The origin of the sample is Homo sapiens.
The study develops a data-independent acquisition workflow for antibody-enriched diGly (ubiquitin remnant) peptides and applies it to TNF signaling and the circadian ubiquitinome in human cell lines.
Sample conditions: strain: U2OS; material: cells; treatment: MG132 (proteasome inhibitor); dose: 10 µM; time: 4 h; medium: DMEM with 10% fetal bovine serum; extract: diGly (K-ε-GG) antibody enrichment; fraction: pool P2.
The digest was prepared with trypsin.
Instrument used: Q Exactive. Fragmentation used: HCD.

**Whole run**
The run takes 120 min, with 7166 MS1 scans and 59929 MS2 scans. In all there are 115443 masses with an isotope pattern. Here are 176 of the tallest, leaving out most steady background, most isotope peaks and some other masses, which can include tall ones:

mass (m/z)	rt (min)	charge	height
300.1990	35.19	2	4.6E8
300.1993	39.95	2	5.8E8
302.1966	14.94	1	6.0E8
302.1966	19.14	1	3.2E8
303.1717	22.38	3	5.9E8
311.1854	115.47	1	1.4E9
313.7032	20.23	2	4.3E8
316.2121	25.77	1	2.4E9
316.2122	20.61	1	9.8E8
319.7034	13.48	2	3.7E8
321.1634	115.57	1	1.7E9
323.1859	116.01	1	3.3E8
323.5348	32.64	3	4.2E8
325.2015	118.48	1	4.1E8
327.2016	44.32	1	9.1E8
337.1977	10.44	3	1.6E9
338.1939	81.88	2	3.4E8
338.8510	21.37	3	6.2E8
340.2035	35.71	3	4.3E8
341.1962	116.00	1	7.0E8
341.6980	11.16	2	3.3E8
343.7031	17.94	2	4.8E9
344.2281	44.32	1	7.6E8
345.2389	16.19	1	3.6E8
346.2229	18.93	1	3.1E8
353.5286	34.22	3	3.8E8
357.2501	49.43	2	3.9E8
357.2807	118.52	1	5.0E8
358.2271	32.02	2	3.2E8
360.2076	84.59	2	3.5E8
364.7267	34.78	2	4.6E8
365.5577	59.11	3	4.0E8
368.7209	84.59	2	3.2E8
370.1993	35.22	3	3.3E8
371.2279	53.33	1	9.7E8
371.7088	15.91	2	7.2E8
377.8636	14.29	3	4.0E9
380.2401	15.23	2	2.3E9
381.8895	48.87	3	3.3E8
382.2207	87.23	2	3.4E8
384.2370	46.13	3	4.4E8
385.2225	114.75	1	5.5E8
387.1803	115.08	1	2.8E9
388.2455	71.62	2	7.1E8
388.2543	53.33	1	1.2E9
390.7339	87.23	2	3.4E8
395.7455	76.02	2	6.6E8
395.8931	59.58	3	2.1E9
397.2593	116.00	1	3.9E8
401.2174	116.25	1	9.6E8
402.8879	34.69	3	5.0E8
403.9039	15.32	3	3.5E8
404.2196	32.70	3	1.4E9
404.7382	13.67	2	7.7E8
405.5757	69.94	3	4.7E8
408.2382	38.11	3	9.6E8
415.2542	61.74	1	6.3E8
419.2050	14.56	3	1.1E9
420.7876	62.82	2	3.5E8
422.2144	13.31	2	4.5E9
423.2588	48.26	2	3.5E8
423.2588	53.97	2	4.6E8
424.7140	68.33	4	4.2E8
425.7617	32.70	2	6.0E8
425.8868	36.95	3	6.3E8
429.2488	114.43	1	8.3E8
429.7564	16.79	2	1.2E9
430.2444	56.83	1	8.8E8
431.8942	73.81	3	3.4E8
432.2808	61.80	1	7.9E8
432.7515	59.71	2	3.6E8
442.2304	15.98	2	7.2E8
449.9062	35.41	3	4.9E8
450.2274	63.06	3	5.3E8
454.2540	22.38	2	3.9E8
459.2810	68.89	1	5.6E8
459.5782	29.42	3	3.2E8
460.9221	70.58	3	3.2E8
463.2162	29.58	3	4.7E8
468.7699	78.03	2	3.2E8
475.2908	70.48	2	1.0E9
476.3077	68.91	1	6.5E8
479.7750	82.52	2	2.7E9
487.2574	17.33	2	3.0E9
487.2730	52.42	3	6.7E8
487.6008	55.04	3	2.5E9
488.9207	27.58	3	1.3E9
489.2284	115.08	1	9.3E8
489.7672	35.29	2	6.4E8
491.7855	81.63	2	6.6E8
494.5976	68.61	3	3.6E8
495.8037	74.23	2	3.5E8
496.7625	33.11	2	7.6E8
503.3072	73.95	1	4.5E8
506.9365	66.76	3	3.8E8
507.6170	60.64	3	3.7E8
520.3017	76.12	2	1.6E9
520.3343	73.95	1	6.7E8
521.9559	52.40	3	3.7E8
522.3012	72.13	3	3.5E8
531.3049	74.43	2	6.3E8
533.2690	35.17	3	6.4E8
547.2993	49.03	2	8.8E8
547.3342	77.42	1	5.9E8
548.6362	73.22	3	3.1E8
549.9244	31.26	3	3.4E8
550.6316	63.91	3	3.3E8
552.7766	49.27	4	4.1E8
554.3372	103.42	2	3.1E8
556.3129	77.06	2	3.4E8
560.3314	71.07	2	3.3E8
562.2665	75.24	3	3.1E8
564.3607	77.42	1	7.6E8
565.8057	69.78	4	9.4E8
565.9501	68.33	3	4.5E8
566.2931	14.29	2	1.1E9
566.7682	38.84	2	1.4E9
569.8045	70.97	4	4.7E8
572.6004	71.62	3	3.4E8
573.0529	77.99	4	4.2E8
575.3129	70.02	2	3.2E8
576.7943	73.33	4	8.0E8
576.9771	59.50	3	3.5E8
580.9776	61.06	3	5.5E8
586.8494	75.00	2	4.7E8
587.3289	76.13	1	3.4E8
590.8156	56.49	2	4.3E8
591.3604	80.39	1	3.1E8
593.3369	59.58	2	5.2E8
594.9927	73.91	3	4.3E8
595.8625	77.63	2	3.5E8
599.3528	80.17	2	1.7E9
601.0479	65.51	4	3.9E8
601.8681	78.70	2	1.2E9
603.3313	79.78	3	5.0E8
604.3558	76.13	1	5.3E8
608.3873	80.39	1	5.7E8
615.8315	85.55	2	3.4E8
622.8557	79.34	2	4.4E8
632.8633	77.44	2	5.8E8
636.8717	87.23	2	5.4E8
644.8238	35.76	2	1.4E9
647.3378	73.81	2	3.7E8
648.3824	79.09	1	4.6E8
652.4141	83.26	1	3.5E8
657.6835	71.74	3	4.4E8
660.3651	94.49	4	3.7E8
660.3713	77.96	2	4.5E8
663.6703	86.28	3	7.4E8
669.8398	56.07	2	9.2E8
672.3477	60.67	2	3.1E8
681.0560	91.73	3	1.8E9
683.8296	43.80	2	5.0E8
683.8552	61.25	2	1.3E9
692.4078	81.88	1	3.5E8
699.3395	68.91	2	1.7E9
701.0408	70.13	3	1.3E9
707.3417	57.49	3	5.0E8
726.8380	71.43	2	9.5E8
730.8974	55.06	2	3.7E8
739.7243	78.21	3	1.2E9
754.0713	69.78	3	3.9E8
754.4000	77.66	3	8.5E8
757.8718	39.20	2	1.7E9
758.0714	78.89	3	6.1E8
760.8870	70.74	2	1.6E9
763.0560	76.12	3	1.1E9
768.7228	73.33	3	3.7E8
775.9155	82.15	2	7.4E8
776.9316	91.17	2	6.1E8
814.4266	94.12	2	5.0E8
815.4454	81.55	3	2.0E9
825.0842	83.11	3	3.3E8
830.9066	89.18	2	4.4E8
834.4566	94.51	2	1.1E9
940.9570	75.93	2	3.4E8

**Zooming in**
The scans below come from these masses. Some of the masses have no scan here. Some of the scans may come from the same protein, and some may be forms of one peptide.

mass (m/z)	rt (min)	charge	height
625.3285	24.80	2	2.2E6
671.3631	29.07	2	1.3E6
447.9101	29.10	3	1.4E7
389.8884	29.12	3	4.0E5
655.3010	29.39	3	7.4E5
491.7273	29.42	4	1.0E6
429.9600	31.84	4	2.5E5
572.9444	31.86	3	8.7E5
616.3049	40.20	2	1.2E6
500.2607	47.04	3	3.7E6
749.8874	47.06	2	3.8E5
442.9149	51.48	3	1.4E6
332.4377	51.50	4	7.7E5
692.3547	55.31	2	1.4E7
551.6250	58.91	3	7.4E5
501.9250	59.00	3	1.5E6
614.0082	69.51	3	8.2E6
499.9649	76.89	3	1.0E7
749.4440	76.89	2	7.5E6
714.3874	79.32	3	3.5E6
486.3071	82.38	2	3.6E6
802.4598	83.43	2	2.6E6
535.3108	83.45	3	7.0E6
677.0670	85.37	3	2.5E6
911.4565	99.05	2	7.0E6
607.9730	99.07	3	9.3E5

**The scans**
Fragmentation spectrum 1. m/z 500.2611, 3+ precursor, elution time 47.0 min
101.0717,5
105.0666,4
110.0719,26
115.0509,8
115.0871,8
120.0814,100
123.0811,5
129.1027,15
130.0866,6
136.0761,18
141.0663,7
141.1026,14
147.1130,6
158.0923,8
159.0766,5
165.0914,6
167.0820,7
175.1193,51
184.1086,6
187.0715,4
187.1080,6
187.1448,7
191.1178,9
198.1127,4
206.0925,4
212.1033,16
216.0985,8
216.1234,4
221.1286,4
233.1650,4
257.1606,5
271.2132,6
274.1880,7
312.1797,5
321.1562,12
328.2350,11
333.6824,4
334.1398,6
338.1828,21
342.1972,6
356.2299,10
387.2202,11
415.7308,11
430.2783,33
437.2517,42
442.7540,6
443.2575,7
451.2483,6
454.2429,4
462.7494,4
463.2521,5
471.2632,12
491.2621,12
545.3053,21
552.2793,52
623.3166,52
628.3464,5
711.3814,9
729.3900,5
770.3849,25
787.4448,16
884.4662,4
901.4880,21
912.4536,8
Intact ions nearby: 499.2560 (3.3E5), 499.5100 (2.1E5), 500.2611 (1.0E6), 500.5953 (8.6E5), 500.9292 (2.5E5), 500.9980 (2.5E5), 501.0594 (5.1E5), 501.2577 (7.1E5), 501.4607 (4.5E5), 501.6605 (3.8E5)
Identified fragments:
- 175.1193: y1
- 338.1828: y2
- 437.2517: y3
- 552.2793: y4
- 623.3166: y5
- 770.3849: y6
- 356.2299: b2
- 443.2575: b3
- 628.3464: b5
- 729.3900: b6
- 158.0923: y1-NH3
- 321.1562: y2-NH3
- 711.3814: b6-H2O
- 328.2350: a2
- 141.0663: int(GT-H2O)
- 159.0766: int(GT)
- 187.0715: int(AD)
- 216.0985: int(SQ)
- 334.1398: int(FAD)
- 101.0717: immonium Q
- 120.0814: immonium F
- 136.0761: immonium Y
Candidate: K[+114.0429]ISQGTFADVYR (0.99)
Source protein: Interleukin-1 receptor-associated kinase-like 2 (IRAK2, O43187)

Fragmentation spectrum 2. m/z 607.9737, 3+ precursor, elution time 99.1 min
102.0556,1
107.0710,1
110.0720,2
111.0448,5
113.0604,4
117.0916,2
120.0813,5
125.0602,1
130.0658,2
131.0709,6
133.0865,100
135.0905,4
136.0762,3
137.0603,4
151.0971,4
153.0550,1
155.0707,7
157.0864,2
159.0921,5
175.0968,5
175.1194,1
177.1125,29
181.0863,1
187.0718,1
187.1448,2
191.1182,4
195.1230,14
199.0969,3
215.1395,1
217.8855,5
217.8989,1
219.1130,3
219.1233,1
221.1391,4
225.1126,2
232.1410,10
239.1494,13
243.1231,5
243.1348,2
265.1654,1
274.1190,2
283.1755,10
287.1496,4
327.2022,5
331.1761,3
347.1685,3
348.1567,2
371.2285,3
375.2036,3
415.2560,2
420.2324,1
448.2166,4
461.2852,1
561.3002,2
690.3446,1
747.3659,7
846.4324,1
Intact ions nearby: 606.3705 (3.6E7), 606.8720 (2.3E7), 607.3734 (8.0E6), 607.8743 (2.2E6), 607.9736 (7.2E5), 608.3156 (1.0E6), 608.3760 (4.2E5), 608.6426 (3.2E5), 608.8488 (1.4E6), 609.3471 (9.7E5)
Identified fragments:
- 175.1194: y1
- 232.1410: y2
- 347.1685: y3
- 448.2166: y4
- 561.3002: y5
- 690.3446: y6
- 747.3659: y7
- 846.4324: y8
- 219.1130: b2
- 348.1567: b3
- 191.1182: a2
- 102.0556: immonium E
- 120.0813: immonium F
- 159.0921: immonium W
Candidate: AFELELSWVGELTN[+0.9840]GR (0.99)
Source protein: Proteasome subunit alpha type-3 (PSMA3, P25788)

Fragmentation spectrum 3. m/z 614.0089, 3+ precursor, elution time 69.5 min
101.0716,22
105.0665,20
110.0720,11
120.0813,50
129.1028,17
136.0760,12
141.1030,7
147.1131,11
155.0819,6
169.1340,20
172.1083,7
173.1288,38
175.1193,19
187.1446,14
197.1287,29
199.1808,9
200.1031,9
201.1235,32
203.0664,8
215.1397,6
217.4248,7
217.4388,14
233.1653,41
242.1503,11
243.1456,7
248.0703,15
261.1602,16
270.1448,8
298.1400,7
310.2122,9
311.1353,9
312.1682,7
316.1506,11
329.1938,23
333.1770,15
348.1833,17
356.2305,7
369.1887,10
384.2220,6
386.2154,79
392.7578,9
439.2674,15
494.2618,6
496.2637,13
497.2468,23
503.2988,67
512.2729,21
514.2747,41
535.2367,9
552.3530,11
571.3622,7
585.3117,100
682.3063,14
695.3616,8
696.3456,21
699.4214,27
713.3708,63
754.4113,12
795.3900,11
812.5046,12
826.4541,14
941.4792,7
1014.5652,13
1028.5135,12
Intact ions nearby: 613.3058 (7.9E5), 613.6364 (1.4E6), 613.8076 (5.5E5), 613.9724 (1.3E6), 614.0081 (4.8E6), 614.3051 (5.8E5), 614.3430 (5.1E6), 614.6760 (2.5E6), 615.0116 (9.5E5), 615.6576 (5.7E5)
Identified fragments:
- 175.1193: y1
- 329.1938: y3
- 386.2154: y4
- 514.2747: y5
- 585.3117: y6
- 713.3708: y7
- 826.4541: y8
- 941.4792: y9
- 1028.5135: y10
- 261.1602: b2
- 503.2988: b3
- 699.4214: b5
- 812.5046: b6
- 1014.5652: b8
- 312.1682: y3-NH3
- 369.1887: y4-NH3
- 497.2468: y5-NH3
- 696.3456: y7-NH3
- 233.1653: a2
- 155.0819: int(GP)
- 169.1340: int(PV-CO)
- 172.1083: int(QA-CO)
- 173.1288: int(IS-CO)
- 197.1287: int(PV)
- 200.1031: int(QA)
- 201.1235: int(IS)
- 203.0664: int(SD)
- 242.1503: int(IQ)
- 298.1400: int(ISD-H2O)
- 310.2122: int(PVI)
- 316.1506: int(ISD)
- 356.2305: int(LK[+114.0429])
- 439.2674: int(K[+114.0429]PV)
- 512.2729: int(PVISD)
- 552.3530: int(LK[+114.0429]PV)
- 101.0716: immonium Q
- 120.0813: immonium F
Candidate: FLK[+114.0429]PVISDIQAQGPGR (0.99)
Source protein: Protocadherin beta-10 (PCDHB10, Q9UN67)

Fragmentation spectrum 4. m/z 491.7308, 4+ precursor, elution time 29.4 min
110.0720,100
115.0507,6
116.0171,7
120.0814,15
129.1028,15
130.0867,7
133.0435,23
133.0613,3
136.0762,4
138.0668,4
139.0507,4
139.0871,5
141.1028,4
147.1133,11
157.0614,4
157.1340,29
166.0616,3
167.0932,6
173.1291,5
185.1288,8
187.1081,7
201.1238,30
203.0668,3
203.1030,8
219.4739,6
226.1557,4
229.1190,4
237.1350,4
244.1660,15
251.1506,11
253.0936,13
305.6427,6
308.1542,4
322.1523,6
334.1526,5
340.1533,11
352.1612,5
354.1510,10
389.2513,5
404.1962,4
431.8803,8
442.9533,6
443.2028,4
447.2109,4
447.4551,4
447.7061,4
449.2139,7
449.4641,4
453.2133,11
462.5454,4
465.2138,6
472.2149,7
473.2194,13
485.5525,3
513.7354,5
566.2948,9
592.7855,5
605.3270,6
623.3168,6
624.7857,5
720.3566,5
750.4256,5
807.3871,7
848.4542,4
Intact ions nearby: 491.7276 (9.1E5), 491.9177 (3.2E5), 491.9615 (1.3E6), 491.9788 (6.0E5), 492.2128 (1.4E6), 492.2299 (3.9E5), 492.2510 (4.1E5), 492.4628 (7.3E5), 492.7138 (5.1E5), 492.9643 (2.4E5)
Identified fragments:
- 147.1133: y1
- 389.2513: y2
- 605.3270: y4
- 720.3566: y5
- 807.3871: y6
- 404.1962: y6++
- 185.1288: b2
- 129.1028: y1-H2O
- 130.0867: y1-NH3
- 157.1340: a2
- 453.2133: int(HSID)
- 110.0720: immonium H
- 133.0435: immonium C(cam)
Candidate: AILHSIDC[+57.0215]C[+57.0215]SSDDTK[+114.0429]K (0.90)
Source protein: Actin-related protein 8 (ACTR8, Q9H981)

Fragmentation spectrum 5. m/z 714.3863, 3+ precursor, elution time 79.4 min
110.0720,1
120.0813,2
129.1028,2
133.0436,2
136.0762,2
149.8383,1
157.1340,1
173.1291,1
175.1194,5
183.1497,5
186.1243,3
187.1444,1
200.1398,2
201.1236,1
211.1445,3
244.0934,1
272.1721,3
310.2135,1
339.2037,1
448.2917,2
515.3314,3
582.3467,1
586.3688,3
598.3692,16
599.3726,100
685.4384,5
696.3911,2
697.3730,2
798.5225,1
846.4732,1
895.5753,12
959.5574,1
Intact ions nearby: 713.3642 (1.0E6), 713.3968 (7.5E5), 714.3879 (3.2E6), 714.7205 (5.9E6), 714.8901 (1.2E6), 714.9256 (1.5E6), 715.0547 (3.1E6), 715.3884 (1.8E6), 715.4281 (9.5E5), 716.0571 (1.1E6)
Identified fragments:
- 175.1194: y1
- 515.3314: y5
- 586.3688: y6
- 685.4384: y7
- 798.5225: y8
- 895.5753: y9
- 448.2917: y9++
- 133.0436: immonium C(cam)
Candidate: SK[+114.0429]LGENETC[+57.0215]IPIVAGIVAR (0.90)
Source protein: Mitochondrial glutathione transporter SLC25A40 (SLC25A40, Q8TBP6)

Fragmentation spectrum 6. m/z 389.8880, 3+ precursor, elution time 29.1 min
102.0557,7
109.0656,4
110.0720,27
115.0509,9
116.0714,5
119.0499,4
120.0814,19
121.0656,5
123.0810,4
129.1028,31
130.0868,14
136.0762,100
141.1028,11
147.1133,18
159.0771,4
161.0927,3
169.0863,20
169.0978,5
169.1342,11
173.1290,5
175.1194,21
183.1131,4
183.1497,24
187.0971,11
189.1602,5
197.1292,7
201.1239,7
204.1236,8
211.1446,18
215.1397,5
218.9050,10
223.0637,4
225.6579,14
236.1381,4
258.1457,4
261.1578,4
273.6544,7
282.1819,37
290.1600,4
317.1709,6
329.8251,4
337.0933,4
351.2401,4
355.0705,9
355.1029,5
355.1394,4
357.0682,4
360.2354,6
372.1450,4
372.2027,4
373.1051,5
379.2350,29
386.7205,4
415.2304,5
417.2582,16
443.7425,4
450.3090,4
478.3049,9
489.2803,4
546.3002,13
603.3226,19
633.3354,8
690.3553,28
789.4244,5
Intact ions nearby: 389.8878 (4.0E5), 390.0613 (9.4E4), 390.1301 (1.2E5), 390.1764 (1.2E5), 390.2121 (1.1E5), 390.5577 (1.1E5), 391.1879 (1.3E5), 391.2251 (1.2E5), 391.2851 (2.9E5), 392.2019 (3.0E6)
Identified fragments:
- 175.1194: y1
- 417.2582: y2
- 546.3002: y3
- 273.6544: y3++
- 603.3226: y4
- 690.3553: y5
- 789.4244: y6
- 443.7425: y7++
- 211.1446: b2
- 282.1819: b3
- 379.2350: b4
- 478.3049: b5
- 183.1497: a2
- 351.2401: a4
- 450.3090: a5
- 102.0557: immonium E
Candidate: PLAPVSGEK[+114.0429]R (0.99)
Source protein: Lipase maturation factor 2 (LMF2, Q9BU23)

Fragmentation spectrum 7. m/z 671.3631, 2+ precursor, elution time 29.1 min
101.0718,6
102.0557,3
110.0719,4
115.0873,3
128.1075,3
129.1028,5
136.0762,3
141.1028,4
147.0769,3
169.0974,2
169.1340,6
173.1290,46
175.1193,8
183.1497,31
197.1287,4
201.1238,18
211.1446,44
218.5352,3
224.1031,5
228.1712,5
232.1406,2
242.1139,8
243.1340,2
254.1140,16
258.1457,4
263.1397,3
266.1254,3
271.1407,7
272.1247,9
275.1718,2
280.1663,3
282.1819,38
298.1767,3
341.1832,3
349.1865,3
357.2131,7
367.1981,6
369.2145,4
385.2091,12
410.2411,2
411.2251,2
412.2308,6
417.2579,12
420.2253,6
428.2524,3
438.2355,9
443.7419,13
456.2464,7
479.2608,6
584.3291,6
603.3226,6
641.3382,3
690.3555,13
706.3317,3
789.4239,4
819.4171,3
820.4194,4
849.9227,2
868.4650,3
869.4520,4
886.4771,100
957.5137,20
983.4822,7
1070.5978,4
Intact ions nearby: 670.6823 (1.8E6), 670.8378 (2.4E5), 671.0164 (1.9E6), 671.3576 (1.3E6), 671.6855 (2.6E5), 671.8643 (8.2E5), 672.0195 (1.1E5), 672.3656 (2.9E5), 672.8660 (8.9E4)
Relative to scan 6, the neutral mass is about 174.07 Da heavier. The peaks in common include scan 6's y1, y2, y4, y5, y6 and y7++. Shifted by that mass: scan 6's b2 to 385.2091 (b4 here), b3 to 456.2464 (b5 here).
Identified fragments:
- 175.1193: y1
- 417.2579: y2
- 603.3226: y4
- 690.3555: y5
- 789.4239: y6
- 886.4771: y7
- 443.7419: y7++
- 957.5137: y8
- 479.2608: y8++
- 1070.5978: y9
- 584.3291: y10++
- 272.1247: b3
- 385.2091: b4
- 456.2464: b5
- 868.4650: y7-H2O
- 869.4520: y7-NH3
- 254.1140: b3-H2O
- 367.1981: b4-H2O
- 438.2355: b5-H2O
- 147.0769: a2
- 357.2131: a4
- 428.2524: a5
- 141.1028: int(AP-CO)
- 169.0974: int(AP)
- 169.1340: int(PV-CO)
- 183.1497: int(PL-CO)
- 197.1287: int(PV)
- 211.1446: int(PL)
- 280.1663: int(SPL-H2O)
- 282.1819: int(PLA)
- 298.1767: int(SPL)
- 341.1832: int(PVSG)
- 369.2145: int(SPLA)
- 102.0557: immonium E
Candidate: SSPLAPVSGEK[+114.0429]R (0.99)
Source protein: Lipase maturation factor 2 (LMF2, Q9BU23)

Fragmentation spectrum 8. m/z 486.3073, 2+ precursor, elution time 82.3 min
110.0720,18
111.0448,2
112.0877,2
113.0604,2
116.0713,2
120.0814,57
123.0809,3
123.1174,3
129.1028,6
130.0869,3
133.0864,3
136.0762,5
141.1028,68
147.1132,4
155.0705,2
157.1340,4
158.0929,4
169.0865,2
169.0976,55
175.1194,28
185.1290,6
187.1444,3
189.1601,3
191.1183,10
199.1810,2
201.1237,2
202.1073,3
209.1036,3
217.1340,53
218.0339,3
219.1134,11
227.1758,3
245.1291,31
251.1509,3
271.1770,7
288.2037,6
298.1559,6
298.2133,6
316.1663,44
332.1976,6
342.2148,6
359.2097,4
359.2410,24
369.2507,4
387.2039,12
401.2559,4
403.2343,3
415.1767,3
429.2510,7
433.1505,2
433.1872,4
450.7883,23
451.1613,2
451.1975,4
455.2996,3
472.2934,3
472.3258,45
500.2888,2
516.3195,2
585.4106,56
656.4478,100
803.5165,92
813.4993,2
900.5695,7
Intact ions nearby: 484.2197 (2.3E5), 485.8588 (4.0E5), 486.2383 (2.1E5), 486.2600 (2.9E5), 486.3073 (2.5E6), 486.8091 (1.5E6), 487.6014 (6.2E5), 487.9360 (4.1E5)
Identified fragments:
- 175.1194: y1
- 288.2037: y2
- 359.2410: y3
- 472.3258: y4
- 585.4106: y5
- 656.4478: y6
- 803.5165: y7
- 900.5695: y8
- 450.7883: y8++
- 169.0976: b2
- 316.1663: b3
- 387.2039: b4
- 500.2888: b5
- 158.0929: y1-NH3
- 271.1770: y2-NH3
- 342.2148: y3-NH3
- 455.2996: y4-NH3
- 298.1559: b3-H2O
- 141.1028: a2
- 359.2097: a4
- 472.2934: a5
- 157.1340: int(AL-CO)
- 185.1290: int(AL)
- 191.1183: int(FA-CO)
- 199.1810: int(LL-CO)
- 217.1340: int(PF-CO)
- 219.1134: int(FA)
- 227.1758: int(LL)
- 245.1291: int(PF)
- 298.2133: int(ALL)
- 332.1976: int(FAL)
- 369.2507: int(ALLA)
- 429.2510: int(PFAL)
- 112.0877: immonium R-NH3
- 120.0814: immonium F
Candidate: APFALLALR (0.99)
Source protein: F-box/LRR-repeat protein 8 (FBXL8, Q96CD0)

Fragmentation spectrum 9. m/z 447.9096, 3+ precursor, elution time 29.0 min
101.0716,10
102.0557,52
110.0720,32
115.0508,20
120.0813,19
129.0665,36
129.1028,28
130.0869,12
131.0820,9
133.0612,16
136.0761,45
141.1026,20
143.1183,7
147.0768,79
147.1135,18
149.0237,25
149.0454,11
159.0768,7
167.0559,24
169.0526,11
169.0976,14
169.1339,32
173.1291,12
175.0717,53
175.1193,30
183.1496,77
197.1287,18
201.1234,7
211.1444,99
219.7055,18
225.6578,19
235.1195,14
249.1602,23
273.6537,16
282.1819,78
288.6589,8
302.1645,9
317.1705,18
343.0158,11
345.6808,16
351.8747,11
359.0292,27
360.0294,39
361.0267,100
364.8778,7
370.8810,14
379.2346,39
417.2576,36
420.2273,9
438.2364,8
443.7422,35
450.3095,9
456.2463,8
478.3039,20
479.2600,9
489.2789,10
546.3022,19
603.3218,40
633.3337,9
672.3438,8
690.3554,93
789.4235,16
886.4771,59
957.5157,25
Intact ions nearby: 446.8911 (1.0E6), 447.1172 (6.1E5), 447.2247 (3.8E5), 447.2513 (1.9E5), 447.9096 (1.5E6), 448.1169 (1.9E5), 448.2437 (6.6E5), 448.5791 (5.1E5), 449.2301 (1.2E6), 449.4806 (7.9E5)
The same neutral mass as scan 7, at another charge and at about the same time. The peaks in common include that scan's y2, y4, y5, y6, y7, y7++, y8 and y8++.
Identified fragments:
- 175.1193: y1
- 417.2576: y2
- 546.3022: y3
- 273.6537: y3++
- 603.3218: y4
- 302.1645: y4++
- 690.3554: y5
- 345.6808: y5++
- 789.4235: y6
- 886.4771: y7
- 443.7422: y7++
- 957.5157: y8
- 479.2600: y8++
- 175.0717: b2
- 456.2463: b5
- 672.3438: y5-H2O
- 438.2364: b5-H2O
- 147.0768: a2
- 282.1819: int(PLA)
- 379.2346: int(PLAP)
- 478.3039: int(PLAPV)
- 102.0557: immonium E
Candidate: SSPLAPVSGEK[+114.0429]R (0.99)
Source protein: Lipase maturation factor 2 (LMF2, Q9BU23)

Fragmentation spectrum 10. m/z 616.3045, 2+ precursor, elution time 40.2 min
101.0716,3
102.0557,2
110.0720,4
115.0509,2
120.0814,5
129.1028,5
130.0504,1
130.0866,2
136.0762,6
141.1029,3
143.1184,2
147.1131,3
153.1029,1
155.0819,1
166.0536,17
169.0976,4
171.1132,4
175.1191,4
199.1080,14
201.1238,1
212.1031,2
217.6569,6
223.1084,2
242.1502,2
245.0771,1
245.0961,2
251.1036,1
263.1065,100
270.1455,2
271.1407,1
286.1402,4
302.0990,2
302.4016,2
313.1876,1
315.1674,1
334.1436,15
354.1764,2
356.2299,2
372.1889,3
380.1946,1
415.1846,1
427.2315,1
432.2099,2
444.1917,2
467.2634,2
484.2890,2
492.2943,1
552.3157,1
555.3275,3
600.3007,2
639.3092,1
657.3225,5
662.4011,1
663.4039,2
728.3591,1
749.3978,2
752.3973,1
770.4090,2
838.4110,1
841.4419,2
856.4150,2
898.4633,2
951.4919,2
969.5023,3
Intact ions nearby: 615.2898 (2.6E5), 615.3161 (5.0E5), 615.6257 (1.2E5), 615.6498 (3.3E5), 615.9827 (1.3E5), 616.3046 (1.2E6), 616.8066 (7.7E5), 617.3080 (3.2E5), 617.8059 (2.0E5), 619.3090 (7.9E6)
Identified fragments:
- 166.0536: y1
- 263.1065: y2
- 334.1436: y3
- 171.1132: b2
- 286.1402: b3
- 415.1846: b4
- 657.3225: b5
- 770.4090: b6
- 898.4633: b7
- 969.5023: b8
- 199.1080: y2-CH4SO
- 245.0961: y2-H2O
- 270.1455: y3-CH4SO
- 444.1917: y4-H2O
- 153.1029: b2-H2O
- 639.3092: b5-H2O
- 752.3973: b6-H2O
- 951.4919: b8-H2O
- 143.1184: a2
- 141.1029: int(AP-CO)
- 169.0976: int(AP)
- 242.1502: int(LQ)
- 245.0771: int(DE)
- 302.0990: int(GDE)
- 313.1876: int(LQA)
- 354.1764: int(EK[+114.0429]-H2O)
- 356.2299: int(K[+114.0429]L)
- 372.1889: int(EK[+114.0429])
- 484.2890: int(K[+114.0429]LQ)
- 555.3275: int(K[+114.0429]LQA)
- 600.3007: int(DEK[+114.0429]L)
- 101.0716: immonium Q
- 102.0557: immonium E
Candidate: LGDEK[+114.0429]LQAPM[+15.9949] (0.99)
Source protein: Actin-related protein 8 (ACTR8, Q9H981)

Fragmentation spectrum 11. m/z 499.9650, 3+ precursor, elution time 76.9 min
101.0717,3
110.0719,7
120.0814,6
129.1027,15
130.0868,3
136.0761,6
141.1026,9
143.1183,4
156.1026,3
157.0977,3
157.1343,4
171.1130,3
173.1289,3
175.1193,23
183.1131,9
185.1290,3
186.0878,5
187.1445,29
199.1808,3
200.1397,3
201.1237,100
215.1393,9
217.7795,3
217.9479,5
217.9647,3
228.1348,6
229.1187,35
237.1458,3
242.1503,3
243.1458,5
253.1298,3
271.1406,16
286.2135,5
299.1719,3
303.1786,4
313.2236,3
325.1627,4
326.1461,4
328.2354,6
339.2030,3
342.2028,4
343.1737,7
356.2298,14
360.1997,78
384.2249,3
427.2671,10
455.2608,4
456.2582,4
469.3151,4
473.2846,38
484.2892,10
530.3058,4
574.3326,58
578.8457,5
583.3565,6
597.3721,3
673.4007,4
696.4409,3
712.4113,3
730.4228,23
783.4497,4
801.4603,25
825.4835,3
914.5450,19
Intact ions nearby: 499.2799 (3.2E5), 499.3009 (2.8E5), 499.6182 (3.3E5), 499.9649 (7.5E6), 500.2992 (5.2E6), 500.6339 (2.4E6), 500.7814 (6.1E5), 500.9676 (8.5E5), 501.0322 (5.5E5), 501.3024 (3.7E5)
Identified fragments:
- 175.1193: y1
- 303.1786: y2
- 360.1997: y3
- 473.2846: y4
- 237.1458: y4++
- 574.3326: y5
- 673.4007: y6
- 730.4228: y7
- 801.4603: y8
- 914.5450: y9
- 578.8457: y10++
- 229.1187: b2
- 342.2028: b3
- 825.4835: b7
- 343.1737: y3-NH3
- 456.2582: y4-NH3
- 712.4113: y7-H2O
- 783.4497: y8-H2O
- 201.1237: a2
- 129.1027: int(GV-CO)
- 143.1183: int(LG-CO)
- 157.0977: int(GV)
- 157.1343: int(LA-CO)
- 171.1130: int(LG)
- 185.1290: int(LA)
- 186.0878: int(GQ)
- 187.1445: int(TL-CO)
- 215.1393: int(TL)
- 228.1348: int(AGV)
- 242.1503: int(LAG)
- 299.1719: int(LGQ)
- 328.2354: int(IK[+114.0429]-CO)
- 356.2298: int(IK[+114.0429])
- 427.2671: int(K[+114.0429]LA)
- 469.3151: int(LIK[+114.0429])
- 484.2892: int(K[+114.0429]LAG)
- 101.0717: immonium Q
Candidate: DLIK[+114.0429]LAGVTLGQR (0.99)
Source protein: DNA (cytosine-5)-methyltransferase 1 (DNMT1, P26358)

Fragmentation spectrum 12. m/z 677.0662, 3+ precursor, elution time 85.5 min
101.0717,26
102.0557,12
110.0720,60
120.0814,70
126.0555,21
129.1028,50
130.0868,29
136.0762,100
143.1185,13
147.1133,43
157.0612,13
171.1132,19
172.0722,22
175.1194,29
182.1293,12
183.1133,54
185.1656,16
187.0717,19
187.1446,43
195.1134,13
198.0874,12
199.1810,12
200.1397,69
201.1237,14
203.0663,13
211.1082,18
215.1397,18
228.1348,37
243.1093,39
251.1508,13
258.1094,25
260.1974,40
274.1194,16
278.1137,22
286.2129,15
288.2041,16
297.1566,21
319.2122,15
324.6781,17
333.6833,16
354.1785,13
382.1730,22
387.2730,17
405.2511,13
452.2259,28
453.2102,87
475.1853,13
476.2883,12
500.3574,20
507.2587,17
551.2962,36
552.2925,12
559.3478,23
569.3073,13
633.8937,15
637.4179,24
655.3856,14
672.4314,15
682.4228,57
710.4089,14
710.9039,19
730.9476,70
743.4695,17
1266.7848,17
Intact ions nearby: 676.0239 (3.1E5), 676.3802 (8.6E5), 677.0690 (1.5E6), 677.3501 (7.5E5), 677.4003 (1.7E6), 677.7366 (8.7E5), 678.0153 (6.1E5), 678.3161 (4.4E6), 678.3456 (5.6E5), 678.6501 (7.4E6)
Identified fragments:
- 147.1133: y1
- 260.1974: y2
- 559.3478: y5
- 672.4314: y6
- 743.4695: y7
- 1266.7848: y11
- 633.8937: y11++
- 682.4228: y12++
- 730.9476: y13++
- 228.1348: b2
- 569.3073: b6
- 129.1028: y1-H2O
- 130.0868: y1-NH3
- 211.1082: b2-NH3
- 382.1730: b4-NH3
- 452.2259: b5-H2O
- 453.2102: b5-NH3
- 551.2962: b6-H2O
- 101.0717: a1
- 200.1397: a2
- 243.1093: int(GNA)
- 405.2511: int(PPPL)
- 476.2883: int(PPPLA)
- 102.0557: immonium E
Candidate: QVGNAVPPPLAK[+114.0429]AIGLEIK (0.99)
Source protein: DNA (cytosine-5)-methyltransferase 1 (DNMT1, P26358)

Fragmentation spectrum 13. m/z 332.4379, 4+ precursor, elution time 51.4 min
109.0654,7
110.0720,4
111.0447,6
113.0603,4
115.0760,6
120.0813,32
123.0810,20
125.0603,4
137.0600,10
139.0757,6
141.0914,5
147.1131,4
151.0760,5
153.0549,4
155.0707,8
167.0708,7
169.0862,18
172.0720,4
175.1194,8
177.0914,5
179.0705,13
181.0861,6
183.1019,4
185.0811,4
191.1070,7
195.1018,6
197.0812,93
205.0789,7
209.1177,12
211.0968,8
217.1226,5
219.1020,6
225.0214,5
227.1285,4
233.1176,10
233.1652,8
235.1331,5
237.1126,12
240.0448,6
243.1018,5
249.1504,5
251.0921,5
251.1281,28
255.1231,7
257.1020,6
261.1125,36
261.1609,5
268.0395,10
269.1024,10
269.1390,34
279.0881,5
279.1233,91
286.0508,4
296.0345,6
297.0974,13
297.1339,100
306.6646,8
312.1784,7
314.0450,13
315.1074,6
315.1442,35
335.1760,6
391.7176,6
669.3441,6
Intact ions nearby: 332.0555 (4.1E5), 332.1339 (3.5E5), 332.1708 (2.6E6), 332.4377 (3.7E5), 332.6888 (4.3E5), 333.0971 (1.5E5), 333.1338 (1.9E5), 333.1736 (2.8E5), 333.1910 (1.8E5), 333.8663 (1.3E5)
Identified fragments:
- 175.1194: y1
- 312.1784: y2
- 669.3441: y4
- 335.1760: y4++
- 391.7176: y5++
- 261.1609: b2
- 233.1652: a2
- 110.0720: immonium H
- 120.0813: immonium F
Candidate: LFGNILDK[+114.0429]HR (0.90)
Source protein: DNA (cytosine-5)-methyltransferase 1 (DNMT1, P26358)

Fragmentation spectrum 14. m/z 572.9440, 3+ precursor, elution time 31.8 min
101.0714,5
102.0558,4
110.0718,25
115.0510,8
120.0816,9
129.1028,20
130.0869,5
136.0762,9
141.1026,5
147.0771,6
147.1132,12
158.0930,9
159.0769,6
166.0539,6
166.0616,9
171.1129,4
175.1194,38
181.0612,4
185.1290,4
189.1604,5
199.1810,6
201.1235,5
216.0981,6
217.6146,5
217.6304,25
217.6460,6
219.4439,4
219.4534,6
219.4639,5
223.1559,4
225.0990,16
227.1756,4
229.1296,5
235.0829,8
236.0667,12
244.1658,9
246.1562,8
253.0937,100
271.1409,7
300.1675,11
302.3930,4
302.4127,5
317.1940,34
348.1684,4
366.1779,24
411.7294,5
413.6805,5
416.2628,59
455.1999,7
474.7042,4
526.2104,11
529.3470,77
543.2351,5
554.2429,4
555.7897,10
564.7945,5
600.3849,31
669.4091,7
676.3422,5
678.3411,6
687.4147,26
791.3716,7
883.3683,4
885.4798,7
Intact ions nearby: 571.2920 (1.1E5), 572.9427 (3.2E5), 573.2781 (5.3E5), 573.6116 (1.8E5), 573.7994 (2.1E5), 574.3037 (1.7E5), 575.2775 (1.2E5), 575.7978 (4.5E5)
Identified fragments:
- 175.1194: y1
- 246.1562: y2
- 317.1940: y3
- 416.2628: y4
- 529.3470: y5
- 600.3849: y6
- 687.4147: y7
- 253.0937: b2
- 366.1779: b3
- 526.2104: b4
- 883.3683: b6
- 158.0930: y1-NH3
- 229.1296: y2-NH3
- 300.1675: y3-NH3
- 669.4091: y7-H2O
- 885.4798: y9-CH4SO
- 235.0829: b2-H2O
- 348.1684: b3-H2O
- 225.0990: a2
- 159.0769: int(SA)
- 171.1129: int(VA)
- 185.1290: int(AL)
- 110.0718: immonium H
Candidate: DHIC[+57.0215]K[+114.0429]DM[+15.9949]SALVAAR (0.99)
Source protein: DNA (cytosine-5)-methyltransferase 1 (DNMT1, P26358)

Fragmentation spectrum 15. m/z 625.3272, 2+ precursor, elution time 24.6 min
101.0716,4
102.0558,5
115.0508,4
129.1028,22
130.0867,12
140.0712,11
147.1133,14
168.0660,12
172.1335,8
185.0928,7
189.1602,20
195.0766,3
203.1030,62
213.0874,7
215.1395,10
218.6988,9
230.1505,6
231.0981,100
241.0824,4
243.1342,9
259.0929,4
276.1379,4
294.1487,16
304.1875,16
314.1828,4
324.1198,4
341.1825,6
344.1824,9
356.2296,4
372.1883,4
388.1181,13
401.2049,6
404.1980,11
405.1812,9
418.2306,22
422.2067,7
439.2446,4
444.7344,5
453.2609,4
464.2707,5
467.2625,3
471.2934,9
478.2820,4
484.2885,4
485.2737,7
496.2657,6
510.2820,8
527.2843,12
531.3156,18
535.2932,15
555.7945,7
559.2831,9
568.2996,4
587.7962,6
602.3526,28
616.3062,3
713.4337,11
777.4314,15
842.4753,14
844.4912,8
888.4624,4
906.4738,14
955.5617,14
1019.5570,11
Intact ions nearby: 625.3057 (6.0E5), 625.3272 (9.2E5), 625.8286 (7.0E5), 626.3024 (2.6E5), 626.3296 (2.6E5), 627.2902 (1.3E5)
Identified fragments:
- 147.1133: y1
- 294.1487: y2
- 422.2067: y3
- 535.2932: y4
- 777.4314: y5
- 906.4738: y6
- 1019.5570: y7
- 510.2820: y7++
- 231.0981: b2
- 344.1824: b3
- 129.1028: y1-H2O
- 130.0867: y1-NH3
- 230.1505: y2-CH4SO
- 276.1379: y2-H2O
- 404.1980: y3-H2O
- 405.1812: y3-NH3
- 471.2934: y4-CH4SO
- 713.4337: y5-CH4SO
- 842.4753: y6-CH4SO
- 888.4624: y6-H2O
- 444.7344: y6-H2O++
- 955.5617: y7-CH4SO
- 478.2820: y7-CH4SO++
- 213.0874: b2-H2O
- 203.1030: a2
- 215.1395: int(EI-CO)
- 243.1342: int(EI)
- 356.2296: int(K[+114.0429]L)
- 372.1883: int(EK[+114.0429])
- 467.2625: int(IEK[+114.0429]-H2O)
- 484.2885: int(K[+114.0429]LQ)
- 485.2737: int(IEK[+114.0429])
- 101.0716: immonium Q
- 102.0558: immonium E
Candidate: TEIEK[+114.0429]LQM[+15.9949]K (0.99)
Source protein: Proteasome subunit alpha type-3 (PSMA3, P25788)

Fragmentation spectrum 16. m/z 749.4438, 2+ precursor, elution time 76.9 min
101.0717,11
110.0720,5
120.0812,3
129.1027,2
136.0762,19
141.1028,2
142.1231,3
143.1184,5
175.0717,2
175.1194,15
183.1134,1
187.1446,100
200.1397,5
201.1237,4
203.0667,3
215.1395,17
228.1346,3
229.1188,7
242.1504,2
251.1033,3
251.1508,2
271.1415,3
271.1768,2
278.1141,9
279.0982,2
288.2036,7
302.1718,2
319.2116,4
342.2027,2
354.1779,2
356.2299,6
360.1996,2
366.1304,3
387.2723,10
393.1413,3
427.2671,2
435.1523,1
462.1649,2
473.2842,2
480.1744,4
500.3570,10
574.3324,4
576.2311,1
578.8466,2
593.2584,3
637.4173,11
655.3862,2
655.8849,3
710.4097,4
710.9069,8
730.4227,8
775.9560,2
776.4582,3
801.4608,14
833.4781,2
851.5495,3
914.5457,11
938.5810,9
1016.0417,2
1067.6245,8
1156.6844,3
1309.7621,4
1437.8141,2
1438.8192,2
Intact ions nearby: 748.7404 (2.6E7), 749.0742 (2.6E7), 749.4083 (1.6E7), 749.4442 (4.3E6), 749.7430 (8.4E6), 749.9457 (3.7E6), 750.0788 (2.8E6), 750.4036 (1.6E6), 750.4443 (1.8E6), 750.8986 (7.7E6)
Same neutral mass as scan 11, at another charge and at about the same time. The peaks in common include that scan's y1, y3, y4, y5, y7, y8, y9 and y10++.
Identified fragments:
- 175.1194: y1
- 360.1996: y3
- 473.2842: y4
- 574.3324: y5
- 730.4227: y7
- 801.4608: y8
- 914.5457: y9
- 1156.6844: y10
- 578.8466: y10++
- 229.1188: b2
- 342.2027: b3
- 655.3862: y6-H2O
- 201.1237: a2
- 101.0717: immonium Q
Candidate: DLIK[+114.0429]LAGVTLGQR (0.99)
Source protein: DNA (cytosine-5)-methyltransferase 1 (DNMT1, P26358)

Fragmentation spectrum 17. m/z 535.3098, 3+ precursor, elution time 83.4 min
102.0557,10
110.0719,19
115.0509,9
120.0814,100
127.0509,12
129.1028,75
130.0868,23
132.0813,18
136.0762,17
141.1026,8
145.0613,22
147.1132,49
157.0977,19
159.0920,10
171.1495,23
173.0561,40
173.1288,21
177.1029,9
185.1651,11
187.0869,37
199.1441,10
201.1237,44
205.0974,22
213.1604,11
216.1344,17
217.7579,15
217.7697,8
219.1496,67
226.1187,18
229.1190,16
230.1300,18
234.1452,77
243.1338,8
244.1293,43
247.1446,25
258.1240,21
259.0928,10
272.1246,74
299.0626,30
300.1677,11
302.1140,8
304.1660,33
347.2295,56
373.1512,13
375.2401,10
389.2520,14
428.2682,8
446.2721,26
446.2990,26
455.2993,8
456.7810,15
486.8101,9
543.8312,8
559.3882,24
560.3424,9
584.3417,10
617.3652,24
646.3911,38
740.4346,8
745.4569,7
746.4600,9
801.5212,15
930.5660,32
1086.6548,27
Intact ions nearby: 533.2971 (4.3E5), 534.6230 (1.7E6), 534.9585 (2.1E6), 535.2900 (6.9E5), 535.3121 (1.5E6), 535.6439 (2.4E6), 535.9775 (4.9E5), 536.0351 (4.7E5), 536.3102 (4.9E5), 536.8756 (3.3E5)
Identified fragments:
- 147.1132: y1
- 234.1452: y2
- 347.2295: y3
- 446.2990: y4
- 559.3882: y5
- 801.5212: y6
- 930.5660: y7
- 1086.6548: y9
- 543.8312: y9++
- 617.3652: y10++
- 173.0561: b2
- 272.1246: b3
- 129.1028: y1-H2O
- 130.0868: y1-NH3
- 216.1344: y2-H2O
- 456.7810: y7-H2O++
- 145.0613: a2
- 244.1293: a3
- 157.0977: int(GV)
- 171.1495: int(VV-CO)
- 173.1288: int(LS-CO)
- 177.1029: int(FG-CO)
- 185.1651: int(LV-CO)
- 199.1441: int(VV)
- 201.1237: int(LS)
- 205.0974: int(FG)
- 213.1604: int(LV)
- 219.1496: int(VF-CO)
- 229.1190: int(VE)
- 247.1446: int(VF)
- 304.1660: int(VFG)
- 455.2993: int(K[+114.0429]LV)
- 584.3417: int(VEK[+114.0429]L)
- 102.0557: immonium E
- 120.0814: immonium F
Candidate: DGVVFGVEK[+114.0429]LVLSK (0.99)
Source protein: Proteasome subunit alpha type-3 (PSMA3, P25788)

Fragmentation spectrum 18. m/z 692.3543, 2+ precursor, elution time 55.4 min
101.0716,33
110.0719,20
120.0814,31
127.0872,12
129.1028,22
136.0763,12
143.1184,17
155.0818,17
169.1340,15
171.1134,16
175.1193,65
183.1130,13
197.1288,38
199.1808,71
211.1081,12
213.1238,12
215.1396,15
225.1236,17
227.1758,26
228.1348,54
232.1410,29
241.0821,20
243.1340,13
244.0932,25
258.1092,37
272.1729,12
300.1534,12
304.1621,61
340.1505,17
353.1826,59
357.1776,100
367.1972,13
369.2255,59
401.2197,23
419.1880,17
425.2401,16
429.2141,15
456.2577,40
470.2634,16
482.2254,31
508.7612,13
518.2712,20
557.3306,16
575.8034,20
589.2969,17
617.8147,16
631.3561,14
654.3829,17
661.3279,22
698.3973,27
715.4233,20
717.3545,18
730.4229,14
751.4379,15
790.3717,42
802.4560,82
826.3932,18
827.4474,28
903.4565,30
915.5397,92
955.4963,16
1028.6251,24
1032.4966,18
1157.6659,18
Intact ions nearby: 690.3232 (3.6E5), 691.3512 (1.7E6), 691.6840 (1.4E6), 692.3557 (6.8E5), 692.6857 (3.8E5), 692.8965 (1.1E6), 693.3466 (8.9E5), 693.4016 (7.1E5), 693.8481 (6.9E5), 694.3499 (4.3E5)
Identified fragments:
- 175.1193: y1
- 272.1729: y2
- 369.2255: y3
- 456.2577: y4
- 698.3973: y5
- 955.4963: y7
- 429.2141: b4
- 401.2197: a4
- 101.0716: immonium Q
- 120.0814: immonium F
Candidate: [-17.0265]-QFGLQEK[+114.0429]SPPR (0.99)
Source protein: Lipase maturation factor 2 (LMF2, Q9BU23)

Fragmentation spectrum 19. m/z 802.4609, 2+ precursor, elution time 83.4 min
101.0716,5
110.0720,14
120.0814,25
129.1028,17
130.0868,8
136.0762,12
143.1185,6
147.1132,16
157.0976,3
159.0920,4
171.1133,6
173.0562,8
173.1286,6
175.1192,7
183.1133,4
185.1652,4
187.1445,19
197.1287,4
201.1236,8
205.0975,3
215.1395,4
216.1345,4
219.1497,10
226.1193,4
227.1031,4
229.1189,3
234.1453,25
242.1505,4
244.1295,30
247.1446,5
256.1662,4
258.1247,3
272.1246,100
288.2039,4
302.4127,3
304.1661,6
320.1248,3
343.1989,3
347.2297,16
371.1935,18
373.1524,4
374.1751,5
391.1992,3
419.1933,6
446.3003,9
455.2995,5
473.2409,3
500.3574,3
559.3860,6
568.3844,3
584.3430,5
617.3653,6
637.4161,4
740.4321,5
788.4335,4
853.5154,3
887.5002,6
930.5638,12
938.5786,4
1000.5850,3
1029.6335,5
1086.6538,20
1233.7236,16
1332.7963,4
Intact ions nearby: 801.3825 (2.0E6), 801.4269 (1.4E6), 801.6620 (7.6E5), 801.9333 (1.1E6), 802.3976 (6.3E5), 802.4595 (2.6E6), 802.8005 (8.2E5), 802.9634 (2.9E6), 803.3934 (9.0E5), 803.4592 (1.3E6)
Same neutral mass as scan 17, at another charge and at about the same time. The peaks in common include that scan's y1, y2, y3, y4, y5, y7, y9 and y10++.
Identified fragments:
- 147.1132: y1
- 234.1453: y2
- 347.2297: y3
- 446.3003: y4
- 559.3860: y5
- 930.5638: y7
- 1029.6335: y8
- 1086.6538: y9
- 1233.7236: y10
- 617.3653: y10++
- 1332.7963: y11
- 173.0562: b2
- 272.1246: b3
- 371.1935: b4
- 129.1028: y1-H2O
- 130.0868: y1-NH3
- 216.1345: y2-H2O
- 244.1295: a3
- 343.1989: a4
- 157.0976: int(GV)
- 173.1286: int(LS-CO)
- 183.1133: int(LS-H2O)
- 201.1236: int(LS)
- 205.0975: int(FG)
- 219.1497: int(VF-CO)
- 229.1189: int(VE)
- 247.1446: int(VF)
- 256.1662: int(GVV)
- 304.1661: int(VFG)
- 455.2995: int(K[+114.0429]LV)
- 568.3844: int(K[+114.0429]LVL)
- 584.3430: int(VEK[+114.0429]L)
- 120.0814: immonium F
Candidate: DGVVFGVEK[+114.0429]LVLSK (0.99)
Source protein: Proteasome subunit alpha type-3 (PSMA3, P25788)

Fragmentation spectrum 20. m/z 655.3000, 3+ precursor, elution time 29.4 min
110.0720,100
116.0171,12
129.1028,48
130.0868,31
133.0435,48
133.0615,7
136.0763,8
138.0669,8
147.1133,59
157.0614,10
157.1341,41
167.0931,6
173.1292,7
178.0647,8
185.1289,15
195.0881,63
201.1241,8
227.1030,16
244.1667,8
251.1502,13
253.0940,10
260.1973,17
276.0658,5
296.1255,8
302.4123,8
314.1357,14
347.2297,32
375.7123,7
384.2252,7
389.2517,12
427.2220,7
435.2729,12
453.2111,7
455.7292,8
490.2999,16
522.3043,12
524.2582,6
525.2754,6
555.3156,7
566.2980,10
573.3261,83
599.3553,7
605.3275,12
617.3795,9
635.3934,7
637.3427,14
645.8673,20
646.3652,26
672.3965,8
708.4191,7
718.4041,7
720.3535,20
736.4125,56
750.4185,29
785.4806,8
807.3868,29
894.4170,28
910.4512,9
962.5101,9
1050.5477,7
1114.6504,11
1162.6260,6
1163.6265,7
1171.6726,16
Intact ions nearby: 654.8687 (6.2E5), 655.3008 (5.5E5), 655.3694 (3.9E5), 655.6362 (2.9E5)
The same neutral mass as scan 4, at another charge and at about the same time. Shared peaks include scan 4's b2, y1, y2, y4, y5 and y6.
Identified fragments:
- 147.1133: y1
- 389.2517: y2
- 490.2999: y3
- 605.3275: y4
- 720.3535: y5
- 807.3868: y6
- 894.4170: y7
- 185.1289: b2
- 435.2729: b4
- 522.3043: b5
- 635.3934: b6
- 750.4185: b7
- 375.7123: b7++
- 910.4512: b8
- 455.7292: b8++
- 129.1028: y1-H2O
- 130.0868: y1-NH3
- 617.3795: b6-H2O
- 157.1341: a2
- 453.2111: int(HSID)
- 110.0720: immonium H
- 133.0435: immonium C(cam)
Candidate: AILHSIDC[+57.0215]C[+57.0215]SSDDTK[+114.0429]K (0.99)
Source protein: Actin-related protein 8 (ACTR8, Q9H981)

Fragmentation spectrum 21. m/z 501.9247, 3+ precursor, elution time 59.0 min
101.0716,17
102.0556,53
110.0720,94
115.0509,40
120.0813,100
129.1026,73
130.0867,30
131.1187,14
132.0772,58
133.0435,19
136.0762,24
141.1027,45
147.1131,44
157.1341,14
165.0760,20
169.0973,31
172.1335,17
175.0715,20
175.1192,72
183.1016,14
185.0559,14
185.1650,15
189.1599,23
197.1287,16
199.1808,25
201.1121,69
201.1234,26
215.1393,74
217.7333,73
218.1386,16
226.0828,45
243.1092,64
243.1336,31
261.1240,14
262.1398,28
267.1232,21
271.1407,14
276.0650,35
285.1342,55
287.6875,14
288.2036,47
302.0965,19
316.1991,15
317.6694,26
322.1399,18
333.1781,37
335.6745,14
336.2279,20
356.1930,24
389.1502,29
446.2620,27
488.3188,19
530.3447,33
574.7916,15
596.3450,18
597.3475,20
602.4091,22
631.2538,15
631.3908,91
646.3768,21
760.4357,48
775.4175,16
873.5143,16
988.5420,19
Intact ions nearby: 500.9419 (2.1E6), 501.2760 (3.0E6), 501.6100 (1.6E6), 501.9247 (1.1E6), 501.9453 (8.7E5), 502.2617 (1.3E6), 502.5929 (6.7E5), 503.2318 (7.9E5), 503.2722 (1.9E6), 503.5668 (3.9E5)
Identified fragments:
- 175.1192: y1
- 288.2036: y2
- 530.3447: y3
- 631.3908: y4
- 316.1991: y4++
- 760.4357: y5
- 873.5143: y6
- 988.5420: y7
- 574.7916: y8++
- 243.1092: b2
- 356.1930: b3
- 631.2538: b5
- 226.0828: b2-NH3
- 389.1502: int(LC[+57.0215]D)
- 101.0716: immonium Q
- 102.0556: immonium E
- 133.0435: immonium C(cam)
Candidate: NQLC[+57.0215]DLETK[+114.0429]LR (0.99)
Source protein: DNA (cytosine-5)-methyltransferase 1 (DNMT1, P26358)

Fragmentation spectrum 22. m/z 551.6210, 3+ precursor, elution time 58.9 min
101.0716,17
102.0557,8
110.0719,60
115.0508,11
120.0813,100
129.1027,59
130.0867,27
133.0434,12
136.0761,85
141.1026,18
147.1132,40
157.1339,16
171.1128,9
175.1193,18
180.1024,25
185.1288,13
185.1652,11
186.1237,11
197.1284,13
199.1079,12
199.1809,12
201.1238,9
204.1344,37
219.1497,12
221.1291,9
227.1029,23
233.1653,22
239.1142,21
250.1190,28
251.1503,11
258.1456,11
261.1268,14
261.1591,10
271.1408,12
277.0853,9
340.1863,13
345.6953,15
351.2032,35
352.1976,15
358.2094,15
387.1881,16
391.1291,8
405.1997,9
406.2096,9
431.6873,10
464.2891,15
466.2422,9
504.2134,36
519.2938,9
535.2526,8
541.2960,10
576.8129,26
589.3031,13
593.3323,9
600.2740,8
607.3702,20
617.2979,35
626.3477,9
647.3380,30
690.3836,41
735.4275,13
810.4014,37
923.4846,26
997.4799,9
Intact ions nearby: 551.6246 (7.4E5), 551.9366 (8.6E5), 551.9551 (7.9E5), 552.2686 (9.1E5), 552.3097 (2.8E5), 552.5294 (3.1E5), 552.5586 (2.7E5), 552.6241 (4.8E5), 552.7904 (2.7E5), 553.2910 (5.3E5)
Identified fragments:
- 147.1132: y1
- 405.1997: y3
- 647.3380: y4
- 810.4014: y5
- 923.4846: y6
- 261.1268: b2
- 504.2134: b4
- 617.2979: b5
- 129.1027: y1-H2O
- 130.0867: y1-NH3
- 258.1456: y2-H2O
- 387.1881: y3-H2O
- 197.1284: b2-CH4SO
- 600.2740: b5-NH3
- 589.3031: a5
- 391.1291: int(M[+15.9949]EN)
- 519.2938: int(LYK[+114.0429])
- 535.2526: int(YK[+114.0429]E)
- 102.0557: immonium E
- 136.0761: immonium Y
Candidate: LM[+15.9949]ENILLYK[+114.0429]EEK (0.90)
Source protein: Interleukin-1 receptor-associated kinase-like 2 (IRAK2, O43187)

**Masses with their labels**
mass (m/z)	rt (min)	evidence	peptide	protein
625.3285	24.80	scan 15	TEIEK[+114.0429]LQM[+15.9949]K	PSMA3
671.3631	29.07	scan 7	SSPLAPVSGEK[+114.0429]R	LMF2
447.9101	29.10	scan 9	SSPLAPVSGEK[+114.0429]R	LMF2
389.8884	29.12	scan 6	PLAPVSGEK[+114.0429]R	LMF2
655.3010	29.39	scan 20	AILHSIDC[+57.0215]C[+57.0215]SSDDTK[+114.0429]K	ACTR8
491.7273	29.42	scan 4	AILHSIDC[+57.0215]C[+57.0215]SSDDTK[+114.0429]K	ACTR8
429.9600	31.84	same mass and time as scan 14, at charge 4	DHIC[+57.0215]K[+114.0429]DM[+15.9949]SALVAAR	DNMT1
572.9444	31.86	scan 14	DHIC[+57.0215]K[+114.0429]DM[+15.9949]SALVAAR	DNMT1
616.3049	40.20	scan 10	LGDEK[+114.0429]LQAPM[+15.9949]	ACTR8
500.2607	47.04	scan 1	K[+114.0429]ISQGTFADVYR	IRAK2
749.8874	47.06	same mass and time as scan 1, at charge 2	K[+114.0429]ISQGTFADVYR	IRAK2
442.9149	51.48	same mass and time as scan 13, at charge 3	LFGNILDK[+114.0429]HR	DNMT1
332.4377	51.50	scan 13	LFGNILDK[+114.0429]HR	DNMT1
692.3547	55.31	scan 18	[-17.0265]-QFGLQEK[+114.0429]SPPR	LMF2
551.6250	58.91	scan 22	LM[+15.9949]ENILLYK[+114.0429]EEK	IRAK2
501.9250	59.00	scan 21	NQLC[+57.0215]DLETK[+114.0429]LR	DNMT1
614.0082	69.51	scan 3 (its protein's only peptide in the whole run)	FLK[+114.0429]PVISDIQAQGPGR	PCDHB10 (rests on one peptide)
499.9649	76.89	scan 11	DLIK[+114.0429]LAGVTLGQR	DNMT1
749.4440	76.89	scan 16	DLIK[+114.0429]LAGVTLGQR	DNMT1
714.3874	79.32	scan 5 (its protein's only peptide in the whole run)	SK[+114.0429]LGENETC[+57.0215]IPIVAGIVAR	SLC25A40 (rests on one peptide)
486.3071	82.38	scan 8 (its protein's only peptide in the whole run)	APFALLALR	FBXL8 (rests on one peptide)
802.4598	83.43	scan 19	DGVVFGVEK[+114.0429]LVLSK	PSMA3
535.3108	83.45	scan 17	DGVVFGVEK[+114.0429]LVLSK	PSMA3
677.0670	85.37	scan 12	QVGNAVPPPLAK[+114.0429]AIGLEIK	DNMT1
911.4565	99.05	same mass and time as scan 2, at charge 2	AFELELSWVGELTN[+0.9840]GR	PSMA3
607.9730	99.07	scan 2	AFELELSWVGELTN[+0.9840]GR	PSMA3

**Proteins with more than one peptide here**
- Scans 1 and 22: 2 peptides of Interleukin-1 receptor-associated kinase-like 2 (IRAK2, O43187). These scans cover residues 215-226 and 605-616 of its 625 residues.
- Scans 2, 15, 17 and 19: 3 peptides of Proteasome subunit alpha type-3 (PSMA3, P25788). These scans cover residues 44-57, 175-183 and 209-224 of its 255 residues.
- Scans 4, 10 and 20: 2 peptides of Actin-related protein 8 (ACTR8, Q9H981). These scans cover residues 381-390 and 514-529 of its 624 residues.
- Scans 6, 7, 9 and 18: 3 peptides of Lipase maturation factor 2 (LMF2, Q9BU23). These scans cover residues 601-611 and 663-674 of its 707 residues.
- Scans 11, 12, 13, 14, 16 and 21: 5 peptides of DNA (cytosine-5)-methyltransferase 1 (DNMT1, P26358). These scans cover residues 59-69, 583-595, 1411-1424 and 1565-1593 of its 1616 residues.